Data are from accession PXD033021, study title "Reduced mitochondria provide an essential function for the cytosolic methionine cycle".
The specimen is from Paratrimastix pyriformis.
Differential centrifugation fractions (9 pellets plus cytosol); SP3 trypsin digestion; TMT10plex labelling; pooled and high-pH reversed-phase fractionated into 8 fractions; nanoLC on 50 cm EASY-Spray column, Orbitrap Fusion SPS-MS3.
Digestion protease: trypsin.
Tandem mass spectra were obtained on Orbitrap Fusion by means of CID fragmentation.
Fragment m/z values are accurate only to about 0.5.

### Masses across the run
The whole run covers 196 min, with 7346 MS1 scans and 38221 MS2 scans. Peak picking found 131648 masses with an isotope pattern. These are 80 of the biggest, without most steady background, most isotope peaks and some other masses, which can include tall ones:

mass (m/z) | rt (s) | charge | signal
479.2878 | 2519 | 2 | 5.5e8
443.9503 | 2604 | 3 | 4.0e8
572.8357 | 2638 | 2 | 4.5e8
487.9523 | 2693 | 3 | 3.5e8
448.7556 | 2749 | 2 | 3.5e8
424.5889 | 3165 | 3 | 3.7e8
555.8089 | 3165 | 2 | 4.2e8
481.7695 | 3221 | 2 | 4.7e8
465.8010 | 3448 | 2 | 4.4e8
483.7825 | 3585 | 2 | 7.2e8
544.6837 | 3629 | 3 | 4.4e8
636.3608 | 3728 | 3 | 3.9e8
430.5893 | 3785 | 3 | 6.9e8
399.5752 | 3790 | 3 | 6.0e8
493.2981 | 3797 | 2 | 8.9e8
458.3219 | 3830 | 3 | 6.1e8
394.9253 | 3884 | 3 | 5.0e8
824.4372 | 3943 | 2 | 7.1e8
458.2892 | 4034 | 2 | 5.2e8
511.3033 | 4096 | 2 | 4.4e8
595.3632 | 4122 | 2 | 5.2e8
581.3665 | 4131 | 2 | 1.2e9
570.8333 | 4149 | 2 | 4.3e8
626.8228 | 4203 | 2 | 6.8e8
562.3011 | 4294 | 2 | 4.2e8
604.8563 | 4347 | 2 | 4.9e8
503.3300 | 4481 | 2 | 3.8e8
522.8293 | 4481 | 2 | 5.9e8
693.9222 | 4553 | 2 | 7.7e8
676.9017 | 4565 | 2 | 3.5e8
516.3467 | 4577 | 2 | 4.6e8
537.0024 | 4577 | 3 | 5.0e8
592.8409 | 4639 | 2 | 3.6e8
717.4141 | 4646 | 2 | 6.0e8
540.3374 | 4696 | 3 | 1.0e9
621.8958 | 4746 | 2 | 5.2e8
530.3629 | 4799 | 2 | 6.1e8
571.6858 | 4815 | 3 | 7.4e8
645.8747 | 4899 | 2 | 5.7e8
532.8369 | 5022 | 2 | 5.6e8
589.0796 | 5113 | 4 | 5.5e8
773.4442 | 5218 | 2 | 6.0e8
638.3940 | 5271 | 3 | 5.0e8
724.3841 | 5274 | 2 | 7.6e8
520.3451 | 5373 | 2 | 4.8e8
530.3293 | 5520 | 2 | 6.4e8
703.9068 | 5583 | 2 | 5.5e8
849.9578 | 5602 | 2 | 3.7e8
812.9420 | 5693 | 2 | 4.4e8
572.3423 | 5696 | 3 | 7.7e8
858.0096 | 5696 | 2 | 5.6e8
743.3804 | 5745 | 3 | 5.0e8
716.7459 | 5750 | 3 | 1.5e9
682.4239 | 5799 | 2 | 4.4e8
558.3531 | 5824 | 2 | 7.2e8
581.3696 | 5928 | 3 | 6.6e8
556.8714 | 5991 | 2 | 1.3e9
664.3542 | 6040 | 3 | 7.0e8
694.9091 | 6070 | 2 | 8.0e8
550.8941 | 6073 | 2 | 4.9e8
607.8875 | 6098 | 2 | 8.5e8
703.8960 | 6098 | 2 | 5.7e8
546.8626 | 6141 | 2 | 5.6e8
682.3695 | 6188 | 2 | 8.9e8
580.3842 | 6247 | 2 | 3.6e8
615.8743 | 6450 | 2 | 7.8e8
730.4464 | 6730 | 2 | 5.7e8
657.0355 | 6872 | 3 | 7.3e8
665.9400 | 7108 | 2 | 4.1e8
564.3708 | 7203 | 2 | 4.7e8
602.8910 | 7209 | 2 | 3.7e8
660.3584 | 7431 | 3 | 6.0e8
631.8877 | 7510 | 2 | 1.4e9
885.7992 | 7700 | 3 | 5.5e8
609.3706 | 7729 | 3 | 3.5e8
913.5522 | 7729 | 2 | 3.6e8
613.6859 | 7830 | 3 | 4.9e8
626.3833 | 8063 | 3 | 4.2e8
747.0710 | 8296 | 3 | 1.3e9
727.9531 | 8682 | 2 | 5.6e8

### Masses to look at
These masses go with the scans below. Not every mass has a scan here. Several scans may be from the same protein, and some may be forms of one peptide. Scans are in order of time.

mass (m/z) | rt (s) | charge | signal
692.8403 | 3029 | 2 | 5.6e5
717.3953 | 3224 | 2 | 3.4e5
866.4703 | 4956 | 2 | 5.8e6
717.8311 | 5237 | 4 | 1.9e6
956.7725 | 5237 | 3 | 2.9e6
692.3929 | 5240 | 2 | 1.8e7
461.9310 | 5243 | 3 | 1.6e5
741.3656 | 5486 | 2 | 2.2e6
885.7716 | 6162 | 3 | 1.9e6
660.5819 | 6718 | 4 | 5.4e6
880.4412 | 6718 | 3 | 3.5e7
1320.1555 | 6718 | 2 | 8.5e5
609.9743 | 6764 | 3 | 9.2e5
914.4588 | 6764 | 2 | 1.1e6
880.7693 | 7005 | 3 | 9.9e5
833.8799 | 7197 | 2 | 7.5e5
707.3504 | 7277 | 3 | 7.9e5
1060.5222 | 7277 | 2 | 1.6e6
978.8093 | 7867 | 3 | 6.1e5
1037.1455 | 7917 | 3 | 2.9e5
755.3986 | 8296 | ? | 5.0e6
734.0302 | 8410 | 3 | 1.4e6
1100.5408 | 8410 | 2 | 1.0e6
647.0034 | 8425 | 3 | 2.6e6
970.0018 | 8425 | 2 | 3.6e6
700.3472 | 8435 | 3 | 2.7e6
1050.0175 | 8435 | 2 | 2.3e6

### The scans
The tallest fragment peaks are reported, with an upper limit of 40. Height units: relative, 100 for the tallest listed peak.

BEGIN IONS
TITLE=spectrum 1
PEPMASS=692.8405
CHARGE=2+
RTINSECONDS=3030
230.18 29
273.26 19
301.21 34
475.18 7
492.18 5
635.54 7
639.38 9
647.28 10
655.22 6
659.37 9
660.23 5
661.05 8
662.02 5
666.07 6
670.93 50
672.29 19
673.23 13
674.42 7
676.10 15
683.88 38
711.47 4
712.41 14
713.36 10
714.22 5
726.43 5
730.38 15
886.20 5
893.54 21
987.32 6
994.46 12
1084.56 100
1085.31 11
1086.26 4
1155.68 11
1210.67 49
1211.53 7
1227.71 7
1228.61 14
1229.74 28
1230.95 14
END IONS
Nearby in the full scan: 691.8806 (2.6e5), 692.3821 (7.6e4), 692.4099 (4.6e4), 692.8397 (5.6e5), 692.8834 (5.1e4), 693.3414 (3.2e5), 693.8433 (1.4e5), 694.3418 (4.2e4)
Peaks accounted for: y4+ (492.18), y5+ +Y (655.22), y6+ +A (726.43), y8+ +TC(+57.02) (987.32), y9+ +P (1084.56), b1+ +(+229.16)-A (301.21), b4+ +PTC(+57.02) (659.37), b5+ +A (730.38), b6+ +Y (893.54), b7+ +T (994.46), b9+ +TD (1210.67), y4-NH3+ (475.18), b5-H2O+ (712.41), a1+ (273.26), precursor-H2O++ (683.88), b4+ isotope (660.23), b9+ isotope (1211.53)
First choice: (+229.16)-APTC(+57.02)AYTTDR
Posterior probability: 99%
From: Pyruvate:ferredoxin oxidoreductase (PAPYR_12211, A0ABQ8U3W5)

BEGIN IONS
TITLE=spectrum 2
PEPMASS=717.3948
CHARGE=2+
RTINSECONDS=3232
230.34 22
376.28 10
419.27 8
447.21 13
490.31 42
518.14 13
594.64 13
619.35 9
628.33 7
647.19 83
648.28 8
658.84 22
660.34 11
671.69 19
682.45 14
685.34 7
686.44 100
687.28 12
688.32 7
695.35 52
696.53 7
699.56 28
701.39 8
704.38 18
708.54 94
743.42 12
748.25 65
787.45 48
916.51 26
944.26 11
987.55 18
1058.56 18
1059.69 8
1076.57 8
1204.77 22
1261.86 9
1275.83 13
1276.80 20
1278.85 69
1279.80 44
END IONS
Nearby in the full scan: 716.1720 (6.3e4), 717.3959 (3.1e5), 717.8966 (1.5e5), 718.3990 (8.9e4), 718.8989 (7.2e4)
Peaks accounted for: y1+ +K(+229.16) (376.28), y2+ +N (490.31), y4+ +PV (686.44), y5+ +T (787.45), y6+ +E (916.51), y7+ +A (987.55), b2+ +(+229.16)-GC(+57.02) (447.21), b3+ +A (518.14), b4+ +E (647.19), b5+ +T (748.25), b8+ +PVN (1058.56), a2+ (419.27), precursor-H2O++ (708.54), b4+ isotope (648.28), y4+ isotope (687.28), b8+ isotope (1059.69)
First choice: (+229.16)-GC(+57.02)AETPVNK(+229.16)
Posterior probability: 99%
From: Pyruvate:ferredoxin oxidoreductase (PAPYR_12211, A0ABQ8U3W5)

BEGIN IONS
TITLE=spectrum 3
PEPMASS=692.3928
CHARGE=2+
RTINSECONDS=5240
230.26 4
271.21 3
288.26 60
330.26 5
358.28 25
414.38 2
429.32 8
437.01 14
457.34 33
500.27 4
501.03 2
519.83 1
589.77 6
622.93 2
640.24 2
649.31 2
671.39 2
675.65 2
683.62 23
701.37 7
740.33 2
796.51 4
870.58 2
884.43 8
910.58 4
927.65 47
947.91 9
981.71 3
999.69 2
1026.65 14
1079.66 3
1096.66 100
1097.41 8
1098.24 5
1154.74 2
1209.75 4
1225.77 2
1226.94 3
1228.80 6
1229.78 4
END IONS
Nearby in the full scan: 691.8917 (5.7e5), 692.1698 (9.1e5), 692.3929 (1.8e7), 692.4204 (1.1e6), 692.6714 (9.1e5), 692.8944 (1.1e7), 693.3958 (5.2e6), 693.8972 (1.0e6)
Peaks accounted for: y2+ +LR (288.26), y6+ (701.37), y8+ +PE (927.65), y9+ +V (1026.65), b1+ +(+229.16)-Q (358.28), b2+ +V (457.34), b5+ +PEL (796.51), b6+ +N (910.58), b7+ +A (981.71), b8+ +D (1096.66), b9+ +L (1209.75), y2-NH3+ (271.21), b8-NH3+ (1079.66), a1+ (330.26), a2+ (429.32), precursor-H2O++ (683.62)
First choice: (+229.16)-QVPELNADLR
Posterior probability: 99%
From: Pyruvate:ferredoxin oxidoreductase (PAPYR_12211, A0ABQ8U3W5)

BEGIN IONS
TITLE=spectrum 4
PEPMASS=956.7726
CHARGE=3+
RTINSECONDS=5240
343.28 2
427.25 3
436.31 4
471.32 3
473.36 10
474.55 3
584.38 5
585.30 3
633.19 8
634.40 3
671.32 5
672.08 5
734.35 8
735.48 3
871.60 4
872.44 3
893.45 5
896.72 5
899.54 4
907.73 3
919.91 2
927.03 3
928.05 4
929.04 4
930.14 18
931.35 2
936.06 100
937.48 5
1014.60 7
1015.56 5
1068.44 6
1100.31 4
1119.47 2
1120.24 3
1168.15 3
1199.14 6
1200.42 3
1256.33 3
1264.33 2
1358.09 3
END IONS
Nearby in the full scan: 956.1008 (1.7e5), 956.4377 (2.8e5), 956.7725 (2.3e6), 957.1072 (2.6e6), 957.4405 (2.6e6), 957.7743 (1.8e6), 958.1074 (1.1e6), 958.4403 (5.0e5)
Peaks accounted for: y2+ +PK(+229.16) (473.36), y4+ +TC(+57.02) (734.35), y5++ +H (436.31), y13++ (928.05), b1+ +(+229.16)-I (343.28), b2+ +Q (471.32), b3+ +I (584.38), b4+ +S (671.32), b6+ +PM (899.54), b7+ +D (1014.60), y2+ isotope (474.55), y4+ isotope (735.48), b7+ isotope (1015.56)
First choice: (+229.16)-IQISPMDC(+57.02)M(+15.99)GC(+57.02)EAC(+57.02)VHTC(+57.02)PK(+229.16)
Posterior probability: 95%
From: Pyruvate:ferredoxin oxidoreductase (PAPYR_12211, A0ABQ8U3W5)

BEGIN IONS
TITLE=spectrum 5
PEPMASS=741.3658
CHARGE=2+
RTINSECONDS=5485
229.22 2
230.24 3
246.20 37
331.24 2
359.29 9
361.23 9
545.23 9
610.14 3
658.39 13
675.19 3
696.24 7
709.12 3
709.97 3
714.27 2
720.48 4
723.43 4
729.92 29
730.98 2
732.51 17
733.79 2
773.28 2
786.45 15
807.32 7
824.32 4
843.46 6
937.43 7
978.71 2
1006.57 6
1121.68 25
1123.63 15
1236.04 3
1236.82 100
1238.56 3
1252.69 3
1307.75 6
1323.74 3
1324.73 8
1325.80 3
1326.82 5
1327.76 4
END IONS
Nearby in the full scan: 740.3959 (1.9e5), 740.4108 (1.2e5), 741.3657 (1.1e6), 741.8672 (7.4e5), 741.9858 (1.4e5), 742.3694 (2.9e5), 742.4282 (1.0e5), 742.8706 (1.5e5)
Peaks accounted for: y2+ +AR (246.20), y3+ +D (361.23), y6+ +GYD (696.24), y7+ +Q (824.32), y8+ +L (937.43), y9+ +W (1123.63), b1+ +(+229.16)-E (359.29), b2+ +W (545.23), b3+ +L (658.39), b4+ +Q (786.45), b5+ +G (843.46), b6+ +Y (1006.57), b7+ +D (1121.68), b8+ +D (1236.82), b9+ +A (1307.75), y2-NH3+ (229.22), y7-NH3+ (807.32), a1+ (331.24), precursor-H2O++ (732.51)
First choice: (+229.16)-EWLQGYDDAR
Posterior probability: 99%
From: Pyruvate:ferredoxin oxidoreductase (PAPYR_12211, A0ABQ8U3W5)

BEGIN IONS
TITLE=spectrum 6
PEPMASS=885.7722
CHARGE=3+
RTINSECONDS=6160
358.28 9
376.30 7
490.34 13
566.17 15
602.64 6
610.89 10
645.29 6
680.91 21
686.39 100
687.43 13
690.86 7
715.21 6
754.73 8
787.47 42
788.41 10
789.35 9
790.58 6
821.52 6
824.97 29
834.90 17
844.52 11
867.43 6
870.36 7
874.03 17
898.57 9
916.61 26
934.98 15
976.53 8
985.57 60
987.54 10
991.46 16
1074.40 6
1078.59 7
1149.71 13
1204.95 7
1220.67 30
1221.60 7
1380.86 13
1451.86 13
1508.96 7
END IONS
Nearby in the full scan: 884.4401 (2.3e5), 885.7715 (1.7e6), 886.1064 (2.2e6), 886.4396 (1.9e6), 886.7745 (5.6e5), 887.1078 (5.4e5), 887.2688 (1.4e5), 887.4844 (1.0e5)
Compared with scan 2, the neutral mass is about 1221.52 Da heavier. The peaks in common include scan 2's y1+, y2+, y4+, y5+, y6+ and y7+.
Peaks accounted for: y1+ +K(+229.16) (376.30), y2+ +N (490.34), y4+ +PV (686.39), y5+ +T (787.47), y6+ +E (916.61), y7+ +A (987.54), b4+ (715.21), b5+ +E (844.52), b6+ +F (991.46), b7+ +S (1078.59), b9+ +AA (1220.67), b9++ (610.89), b10+ +C(+57.02) (1380.86), b10++ (690.86), b11+ +A (1451.86), b12+ +G (1508.96), b12++ (754.73), b13++ +C(+57.02) (834.90), b14++ +A (870.36), b15++ +E (934.98), b16++ +T (985.57), y6-H2O+ (898.57), b16-H2O++ (976.53), b18-H2O++ (1074.40), b8+ or y19++ (1149.71), y4+ isotope (687.43), y5+ isotope (788.41), b9+ isotope (1221.60)
First choice: (+229.16)-QPM(+15.99)LEFSAAC(+57.02)AGC(+57.02)AETPVNK(+229.16)
Posterior probability: 99%
From: Pyruvate:ferredoxin oxidoreductase (PAPYR_12211, A0ABQ8U3W5)

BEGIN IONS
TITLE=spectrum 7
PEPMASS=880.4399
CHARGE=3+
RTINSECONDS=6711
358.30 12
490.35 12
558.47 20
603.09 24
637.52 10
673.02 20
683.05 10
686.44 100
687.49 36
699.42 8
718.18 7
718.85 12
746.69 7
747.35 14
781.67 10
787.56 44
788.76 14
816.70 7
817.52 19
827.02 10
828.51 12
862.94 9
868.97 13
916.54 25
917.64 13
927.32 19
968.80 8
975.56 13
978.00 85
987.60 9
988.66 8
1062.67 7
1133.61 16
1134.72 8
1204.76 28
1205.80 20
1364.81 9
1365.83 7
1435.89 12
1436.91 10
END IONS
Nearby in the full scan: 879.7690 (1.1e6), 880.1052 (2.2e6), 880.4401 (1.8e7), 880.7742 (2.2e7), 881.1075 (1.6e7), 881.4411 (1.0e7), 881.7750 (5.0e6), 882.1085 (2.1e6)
Compared with scan 6, this peptide measures about 16.00 Da lighter. Shared peaks include scan 6's y2+, y4+, y5+, y6+ and y7+. Shifted by that mass: that scan's b4+ to 699.42, b5+ to 828.51, b6+ to 975.56, b7+ to 1062.67, b10+ to 1364.81.
Peaks accounted for: y2+ +NK(+229.16) (490.35), y4+ +PV (686.44), y5+ +T (787.56), y6+ +E (916.54), y7+ +A (987.60), b1+ +(+229.16)-Q (358.30), b4+ +PML (699.42), b5+ +E (828.51), b6+ +F (975.56), b7+ +S (1062.67), b8+ +A (1133.61), b10+ +AC(+57.02) (1364.81), b10++ (683.05), b12++ +AG (747.35), b13++ +C(+57.02) (827.02), b15++ +AE (927.32), a3+ (558.47), y9++ or b9++ (603.09), y9+ or b9+ (1204.76), y11+ or b11+ (1435.89), y4+ isotope (687.49), y5+ isotope (788.76), y6+ isotope (917.64), b8+ isotope (1134.72), b10+ isotope (1365.83)
First choice: (+229.16)-QPMLEFSAAC(+57.02)AGC(+57.02)AETPVNK(+229.16)
Posterior probability: 99%
From: Pyruvate:ferredoxin oxidoreductase (PAPYR_12211, A0ABQ8U3W5)

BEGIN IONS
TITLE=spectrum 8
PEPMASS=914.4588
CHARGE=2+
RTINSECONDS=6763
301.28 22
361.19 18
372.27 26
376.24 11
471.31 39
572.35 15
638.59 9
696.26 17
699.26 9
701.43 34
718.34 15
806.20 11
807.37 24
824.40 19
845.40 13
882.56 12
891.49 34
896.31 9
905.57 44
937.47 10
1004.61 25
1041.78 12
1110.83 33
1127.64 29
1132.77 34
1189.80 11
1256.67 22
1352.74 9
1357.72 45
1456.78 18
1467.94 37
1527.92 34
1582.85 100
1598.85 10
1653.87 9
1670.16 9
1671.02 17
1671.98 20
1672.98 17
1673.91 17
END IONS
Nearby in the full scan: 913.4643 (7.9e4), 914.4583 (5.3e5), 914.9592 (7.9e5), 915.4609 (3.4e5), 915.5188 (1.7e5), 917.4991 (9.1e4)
Compared with scan 5, this peptide measures about 346.19 Da heavier. Shared peaks include scan 5's y3+, y6+, y7+ and y8+. Moved by the same mass: that scan's b2+ to 891.49 (b6+ here), b3+ to 1004.61 (b7+ here), b4+ to 1132.77 (b8+ here), b5+ to 1189.80 (b9+ here), b6+ to 1352.74 (b10+ here).
Peaks accounted for: y3+ +DAR (361.19), y6+ +GYD (696.26), y7+ +Q (824.40), y8+ +L (937.47), y9+ +W(+3.99) (1127.64), y10+ +E (1256.67), y11+ +T (1357.72), y12+ +V (1456.78), y13+ +A (1527.92), b1+ +(+229.16)-A (301.28), b2+ +A (372.27), b3+ +V (471.31), b4+ +T (572.35), b5+ +E (701.43), b6+ +W(+3.99) (891.49), b7+ +L (1004.61), b8+ +Q (1132.77), b9+ +G (1189.80), b10+ +Y (1352.74), b11+ +D (1467.94), b12+ +D (1582.85), b13+ +A (1653.87), y7-NH3+ (807.37), precursor-H2O++ (905.57)
First choice: (+229.16)-AAVTEW(+3.99)LQGYDDAR
Posterior probability: 90%
From: Pyruvate:ferredoxin oxidoreductase (PAPYR_12211, A0ABQ8U3W5)

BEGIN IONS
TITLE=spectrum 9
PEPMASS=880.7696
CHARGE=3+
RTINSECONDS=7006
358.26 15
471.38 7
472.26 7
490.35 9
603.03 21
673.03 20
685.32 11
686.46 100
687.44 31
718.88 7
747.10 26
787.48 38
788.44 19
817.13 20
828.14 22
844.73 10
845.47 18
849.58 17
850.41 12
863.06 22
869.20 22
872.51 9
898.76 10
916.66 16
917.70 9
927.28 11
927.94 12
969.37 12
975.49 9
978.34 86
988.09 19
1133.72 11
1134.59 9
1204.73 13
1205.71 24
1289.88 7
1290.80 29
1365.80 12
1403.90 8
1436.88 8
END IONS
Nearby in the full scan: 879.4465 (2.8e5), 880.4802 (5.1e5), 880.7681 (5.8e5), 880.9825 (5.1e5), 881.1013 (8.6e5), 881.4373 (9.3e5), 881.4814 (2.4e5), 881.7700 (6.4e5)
Peaks accounted for: no ion series assigned
First choice: none found

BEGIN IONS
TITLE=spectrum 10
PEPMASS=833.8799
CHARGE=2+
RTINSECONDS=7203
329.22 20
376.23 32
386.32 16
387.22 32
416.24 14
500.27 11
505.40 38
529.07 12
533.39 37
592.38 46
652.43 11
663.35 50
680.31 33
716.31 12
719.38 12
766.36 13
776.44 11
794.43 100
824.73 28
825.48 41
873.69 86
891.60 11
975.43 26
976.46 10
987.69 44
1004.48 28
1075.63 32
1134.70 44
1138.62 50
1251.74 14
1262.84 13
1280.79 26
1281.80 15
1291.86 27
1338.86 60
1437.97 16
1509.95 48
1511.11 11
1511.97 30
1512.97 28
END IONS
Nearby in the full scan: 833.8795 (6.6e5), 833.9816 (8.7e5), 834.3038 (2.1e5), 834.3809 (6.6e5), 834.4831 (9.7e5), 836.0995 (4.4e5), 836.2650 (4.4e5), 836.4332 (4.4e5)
Peaks accounted for: y3+ +PDR (387.22), y4+ +L (500.27), y6+ +DT (716.31), y8+ +C(+57.02)V (975.43), y9+ +Y (1138.62), y10+ +I (1251.74), y11+ +W (1437.97), y11++ (719.38), y12++ +N (776.44), b3+ +DNW (416.24), b4+ +I (529.07), b10+ (1280.79), precursor-H2O++ (824.73), y8+ isotope (976.46), b10+ isotope (1281.80)
First choice: DNWIYC(+57.02)VDTLPDR
Posterior probability: 99%
From: Pyruvate:ferredoxin oxidoreductase (PAPYR_12211, A0ABQ8U3W5)

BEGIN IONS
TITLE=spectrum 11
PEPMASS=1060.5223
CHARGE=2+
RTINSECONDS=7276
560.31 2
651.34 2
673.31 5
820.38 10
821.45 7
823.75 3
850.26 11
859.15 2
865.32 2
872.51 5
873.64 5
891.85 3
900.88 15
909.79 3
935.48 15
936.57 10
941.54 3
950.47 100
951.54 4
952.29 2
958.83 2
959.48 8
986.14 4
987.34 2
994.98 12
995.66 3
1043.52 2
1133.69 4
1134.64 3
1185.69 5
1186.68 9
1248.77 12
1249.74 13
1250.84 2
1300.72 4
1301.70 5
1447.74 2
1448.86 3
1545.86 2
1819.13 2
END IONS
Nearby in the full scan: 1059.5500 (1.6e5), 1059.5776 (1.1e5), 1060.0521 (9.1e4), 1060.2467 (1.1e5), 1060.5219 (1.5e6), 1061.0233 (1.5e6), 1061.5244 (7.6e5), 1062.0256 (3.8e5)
Peaks accounted for: y9+ (872.51), y12+ +PTD (1185.69), y13+ +D (1300.72), y14+ +F (1447.74), b3+ +(+229.16)-SNE (560.31), b4+ +I (673.31), b5+ +F (820.38), b6+ +D (935.48), b8+ +PT (1133.69), b9+ +D (1248.77), b6+ isotope (936.57), b8+ isotope (1134.64)
First choice: (+229.16)-SNEIFDPTDPAQTATVAN
Posterior probability: 90%
From: Pyruvate:ferredoxin oxidoreductase (PAPYR_12211, A0ABQ8U3W5)

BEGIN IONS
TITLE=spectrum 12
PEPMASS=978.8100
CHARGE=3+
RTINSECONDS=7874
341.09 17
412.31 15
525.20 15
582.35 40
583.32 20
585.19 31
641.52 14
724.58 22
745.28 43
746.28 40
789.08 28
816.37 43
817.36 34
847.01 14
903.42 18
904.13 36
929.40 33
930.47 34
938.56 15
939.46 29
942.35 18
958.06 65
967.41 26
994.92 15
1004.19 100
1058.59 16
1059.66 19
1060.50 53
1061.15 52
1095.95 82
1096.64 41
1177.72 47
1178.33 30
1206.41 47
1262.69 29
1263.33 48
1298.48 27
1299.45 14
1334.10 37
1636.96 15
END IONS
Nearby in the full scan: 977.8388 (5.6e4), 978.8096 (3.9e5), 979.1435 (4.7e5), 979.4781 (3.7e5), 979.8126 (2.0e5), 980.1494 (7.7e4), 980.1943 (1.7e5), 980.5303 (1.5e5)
Peaks accounted for: y4+ (341.09), y5+ +A (412.31), y8+ +YGI (745.28), y9+ +A (816.37), y10+ +L (929.40), y11+ +E (1058.59), b15++ (903.42), b18++ +AEL (1060.50), b19++ +A (1095.95), b11-H2O++ (641.52), y6+ or b3+ (525.20), y7+ or b4+ (582.35), b17-H2O++ or b17-NH3++ (994.92)
First choice: (+229.16)-TGHGPVYTGSLFEDDAELAYGIAAGGH
Posterior probability: 90%
From: Pyruvate:ferredoxin oxidoreductase (PAPYR_12211, A0ABQ8U3W5)

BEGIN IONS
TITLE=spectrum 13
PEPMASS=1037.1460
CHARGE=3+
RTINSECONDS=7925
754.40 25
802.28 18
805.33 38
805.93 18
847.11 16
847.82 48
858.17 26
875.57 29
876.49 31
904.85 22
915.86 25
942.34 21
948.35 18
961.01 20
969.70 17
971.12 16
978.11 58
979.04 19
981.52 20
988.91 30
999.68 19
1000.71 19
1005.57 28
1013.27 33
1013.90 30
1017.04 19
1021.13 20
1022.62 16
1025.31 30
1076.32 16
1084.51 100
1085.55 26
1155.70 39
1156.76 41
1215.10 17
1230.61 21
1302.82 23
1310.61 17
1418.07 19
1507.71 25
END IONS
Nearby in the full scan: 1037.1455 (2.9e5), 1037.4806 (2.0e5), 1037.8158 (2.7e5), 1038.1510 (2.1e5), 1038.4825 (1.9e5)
Peaks accounted for: y9+ (1084.51), y10+ +A (1155.70), y11+ +F (1302.82), y14++ +WGG (802.28), b12+ (1507.71), b13++ +W (847.82), b15++ +GG (904.85), b16++ +F (978.11), b17++ +A (1013.90), b9-H2O+ or y20++ (1156.76), y9+ isotope (1085.55)
First choice: (+229.16)-LVVANAC(+57.02)GC(+57.02)SM(+15.99)VWGGFAPTC(+57.02)AYTTDR
Posterior probability: 60%
From: Pyruvate:ferredoxin oxidoreductase (PAPYR_12211, A0ABQ8U3W5), if the peptide is right

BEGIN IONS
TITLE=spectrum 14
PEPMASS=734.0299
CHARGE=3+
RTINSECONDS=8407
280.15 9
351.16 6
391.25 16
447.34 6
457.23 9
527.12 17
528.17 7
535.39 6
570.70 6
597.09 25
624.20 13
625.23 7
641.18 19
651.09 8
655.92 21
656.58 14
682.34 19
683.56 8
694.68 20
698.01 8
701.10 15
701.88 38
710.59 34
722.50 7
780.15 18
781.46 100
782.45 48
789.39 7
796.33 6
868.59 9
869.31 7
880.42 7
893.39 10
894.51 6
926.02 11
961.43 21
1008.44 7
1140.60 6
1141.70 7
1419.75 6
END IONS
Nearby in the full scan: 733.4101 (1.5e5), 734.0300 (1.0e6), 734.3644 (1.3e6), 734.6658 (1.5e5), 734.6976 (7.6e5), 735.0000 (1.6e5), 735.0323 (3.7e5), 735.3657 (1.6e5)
Peaks accounted for: y2+ +C(+57.02)T (280.15), y3+ +A (351.16), y5+ +C(+57.02)I (624.20), y7+ +TA (796.33), y8+ +P (893.39), y9+ +D (1008.44), y12+ +PQW (1419.75), b3+ +(+229.16)-GVA (457.23), b5+ +PQ (682.34), b6+ +V (781.46), b6++ (391.25), b9++ +PQW (597.09), b13++ (789.39), b16++ +C(+57.02)IA (961.43), b13-H2O++ (780.15), y5+ isotope (625.23), b6+ isotope (782.45), y8+ isotope (894.51)
First choice: (+229.16)-GVAPQVPQWDPTAC(+57.02)IAC(+57.02)T
Posterior probability: 99%
From: Pyruvate:ferredoxin oxidoreductase (PAPYR_12211, A0ABQ8U3W5)

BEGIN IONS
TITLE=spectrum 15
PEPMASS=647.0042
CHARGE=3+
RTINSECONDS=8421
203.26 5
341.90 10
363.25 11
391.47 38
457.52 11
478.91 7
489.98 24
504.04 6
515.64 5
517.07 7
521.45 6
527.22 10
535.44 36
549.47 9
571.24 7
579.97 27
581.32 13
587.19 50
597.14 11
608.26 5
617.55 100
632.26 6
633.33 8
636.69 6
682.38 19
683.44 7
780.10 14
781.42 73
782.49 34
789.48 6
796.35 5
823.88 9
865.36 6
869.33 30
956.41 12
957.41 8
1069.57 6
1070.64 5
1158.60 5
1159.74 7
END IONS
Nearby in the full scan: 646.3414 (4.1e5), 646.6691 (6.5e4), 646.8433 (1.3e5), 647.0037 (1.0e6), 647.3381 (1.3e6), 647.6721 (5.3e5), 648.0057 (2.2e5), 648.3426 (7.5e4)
Relative to scan 14, the neutral mass is about 261.08 Da lighter. The peaks in common include that scan's b3+, b5+, b6+, b6++ and b9++. Shifted by that mass: scan 14's y5+ to 363.25 (y3+ here), y7+ to 535.44 (y5+ here), y8+ to 632.26 (y6+ here), y12+ to 1158.60 (y10+ here).
Peaks accounted for: y2+ +IA (203.26), y3+ +C(+57.02) (363.25), y5+ +TA (535.44), y6+ +P (632.26), y10+ (1158.60), b3+ +(+229.16)-GVA (457.52), b5+ +PQ (682.38), b5++ (341.90), b6+ +V (781.42), b6++ (391.47), b8++ +PQ (504.04), b9++ +W (597.14), b14++ (869.33), b13-H2O++ (780.10), b5+ isotope (683.44), b6+ isotope (782.49)
First choice: (+229.16)-GVAPQVPQWDPTAC(+57.02)IA
Posterior probability: 90%
From: Pyruvate:ferredoxin oxidoreductase (PAPYR_12211, A0ABQ8U3W5)

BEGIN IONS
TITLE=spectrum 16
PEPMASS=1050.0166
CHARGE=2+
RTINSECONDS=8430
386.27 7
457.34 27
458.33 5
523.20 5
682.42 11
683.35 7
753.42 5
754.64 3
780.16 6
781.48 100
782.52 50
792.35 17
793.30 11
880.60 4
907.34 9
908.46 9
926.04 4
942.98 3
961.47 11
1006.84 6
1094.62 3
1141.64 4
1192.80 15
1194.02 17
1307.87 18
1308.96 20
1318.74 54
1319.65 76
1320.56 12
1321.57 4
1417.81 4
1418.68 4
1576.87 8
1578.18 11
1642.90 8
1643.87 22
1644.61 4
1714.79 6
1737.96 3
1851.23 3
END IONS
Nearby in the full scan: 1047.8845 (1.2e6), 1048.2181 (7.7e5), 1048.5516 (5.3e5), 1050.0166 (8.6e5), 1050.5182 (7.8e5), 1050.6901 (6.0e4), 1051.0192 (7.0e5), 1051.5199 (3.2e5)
Against scan 14, this peptide measures about 101.05 Da lighter. The peaks in common include scan 14's b3+, b5+ and b6+. Shifted by that mass: scan 14's y5+ to 523.20 (y4+ here), y8+ to 792.35 (y7+ here), y9+ to 907.34 (y8+ here), y12+ to 1318.74 (y11+ here).
Peaks accounted for: y4+ (523.20), y7+ +PTA (792.35), y8+ +D (907.34), y11+ +PQW (1318.74), y12+ +V (1417.81), y14+ +PQ (1642.90), b2+ +(+229.16)-GV (386.27), b3+ +A (457.34), b5+ +PQ (682.42), b6+ +V (781.48), b9+ +PQW (1192.80), b10+ +D (1307.87), b13+ +PTA (1576.87), b3+ isotope (458.33), b6+ isotope (782.52), y7+ isotope (793.30), y12+ isotope (1418.68)
First choice: (+229.16)-GVAPQVPQWDPTAC(+57.02)IAC(+57.02)
Posterior probability: 99%
From: Pyruvate:ferredoxin oxidoreductase (PAPYR_12211, A0ABQ8U3W5)

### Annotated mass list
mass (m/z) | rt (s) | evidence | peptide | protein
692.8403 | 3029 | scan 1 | (+229.16)-APTC(+57.02)AYTTDR | Pyruvate:ferredoxin oxidoreductase (A0ABQ8U3W5)
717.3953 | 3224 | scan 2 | (+229.16)-GC(+57.02)AETPVNK(+229.16) | Pyruvate:ferredoxin oxidoreductase (A0ABQ8U3W5)
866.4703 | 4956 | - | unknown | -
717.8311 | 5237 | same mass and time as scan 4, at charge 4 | (+229.16)-IQISPMDC(+57.02)M(+15.99)GC(+57.02)EAC(+57.02)VHTC(+57.02)PK(+229.16) | Pyruvate:ferredoxin oxidoreductase (A0ABQ8U3W5)
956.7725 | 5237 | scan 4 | (+229.16)-IQISPMDC(+57.02)M(+15.99)GC(+57.02)EAC(+57.02)VHTC(+57.02)PK(+229.16) | Pyruvate:ferredoxin oxidoreductase (A0ABQ8U3W5)
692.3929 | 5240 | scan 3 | (+229.16)-QVPELNADLR | Pyruvate:ferredoxin oxidoreductase (A0ABQ8U3W5)
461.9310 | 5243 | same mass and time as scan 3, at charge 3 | (+229.16)-QVPELNADLR | Pyruvate:ferredoxin oxidoreductase (A0ABQ8U3W5)
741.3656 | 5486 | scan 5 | (+229.16)-EWLQGYDDAR | Pyruvate:ferredoxin oxidoreductase (A0ABQ8U3W5)
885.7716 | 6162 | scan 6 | (+229.16)-QPM(+15.99)LEFSAAC(+57.02)AGC(+57.02)AETPVNK(+229.16) | Pyruvate:ferredoxin oxidoreductase (A0ABQ8U3W5)
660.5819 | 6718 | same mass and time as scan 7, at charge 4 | (+229.16)-QPMLEFSAAC(+57.02)AGC(+57.02)AETPVNK(+229.16) | Pyruvate:ferredoxin oxidoreductase (A0ABQ8U3W5)
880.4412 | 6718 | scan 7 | (+229.16)-QPMLEFSAAC(+57.02)AGC(+57.02)AETPVNK(+229.16) | Pyruvate:ferredoxin oxidoreductase (A0ABQ8U3W5)
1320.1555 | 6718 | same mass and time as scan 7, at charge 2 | (+229.16)-QPMLEFSAAC(+57.02)AGC(+57.02)AETPVNK(+229.16) | Pyruvate:ferredoxin oxidoreductase (A0ABQ8U3W5)
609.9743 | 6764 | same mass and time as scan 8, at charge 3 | (+229.16)-AAVTEW(+3.99)LQGYDDAR | Pyruvate:ferredoxin oxidoreductase (A0ABQ8U3W5)
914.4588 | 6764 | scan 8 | (+229.16)-AAVTEW(+3.99)LQGYDDAR | Pyruvate:ferredoxin oxidoreductase (A0ABQ8U3W5)
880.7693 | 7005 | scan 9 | unknown | -
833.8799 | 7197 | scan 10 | DNWIYC(+57.02)VDTLPDR | Pyruvate:ferredoxin oxidoreductase (A0ABQ8U3W5)
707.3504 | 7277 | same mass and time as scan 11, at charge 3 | (+229.16)-SNEIFDPTDPAQTATVAN | Pyruvate:ferredoxin oxidoreductase (A0ABQ8U3W5)
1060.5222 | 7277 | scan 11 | (+229.16)-SNEIFDPTDPAQTATVAN | Pyruvate:ferredoxin oxidoreductase (A0ABQ8U3W5)
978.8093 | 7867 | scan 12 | (+229.16)-TGHGPVYTGSLFEDDAELAYGIAAGGH | Pyruvate:ferredoxin oxidoreductase (A0ABQ8U3W5)
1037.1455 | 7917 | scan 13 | (+229.16)-LVVANAC(+57.02)GC(+57.02)SM(+15.99)VWGGFAPTC(+57.02)AYTTDR (uncertain) | Pyruvate:ferredoxin oxidoreductase (A0ABQ8U3W5), if the peptide is right
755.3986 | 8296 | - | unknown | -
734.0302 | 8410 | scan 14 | (+229.16)-GVAPQVPQWDPTAC(+57.02)IAC(+57.02)T | Pyruvate:ferredoxin oxidoreductase (A0ABQ8U3W5)
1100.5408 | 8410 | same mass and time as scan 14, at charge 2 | (+229.16)-GVAPQVPQWDPTAC(+57.02)IAC(+57.02)T | Pyruvate:ferredoxin oxidoreductase (A0ABQ8U3W5)
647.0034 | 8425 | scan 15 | (+229.16)-GVAPQVPQWDPTAC(+57.02)IA | Pyruvate:ferredoxin oxidoreductase (A0ABQ8U3W5)
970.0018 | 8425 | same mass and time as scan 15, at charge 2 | (+229.16)-GVAPQVPQWDPTAC(+57.02)IA | Pyruvate:ferredoxin oxidoreductase (A0ABQ8U3W5)
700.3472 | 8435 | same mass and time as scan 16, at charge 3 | (+229.16)-GVAPQVPQWDPTAC(+57.02)IAC(+57.02) | Pyruvate:ferredoxin oxidoreductase (A0ABQ8U3W5)
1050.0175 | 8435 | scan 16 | (+229.16)-GVAPQVPQWDPTAC(+57.02)IAC(+57.02) | Pyruvate:ferredoxin oxidoreductase (A0ABQ8U3W5)

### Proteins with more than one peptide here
- Scans 1, 2, 3, 4, 5, 6, 7, 8, 10, 11, 12, 14, 15 and 16: 13 peptides of Pyruvate:ferredoxin oxidoreductase (PAPYR_12211, A0ABQ8U3W5). These scans cover residues 1394-1411, 1456-1475, 1492-1522, 1527-1546, 1572-1608 and 1623-1646 of its 1870 residues. Scan 13 may belong here too.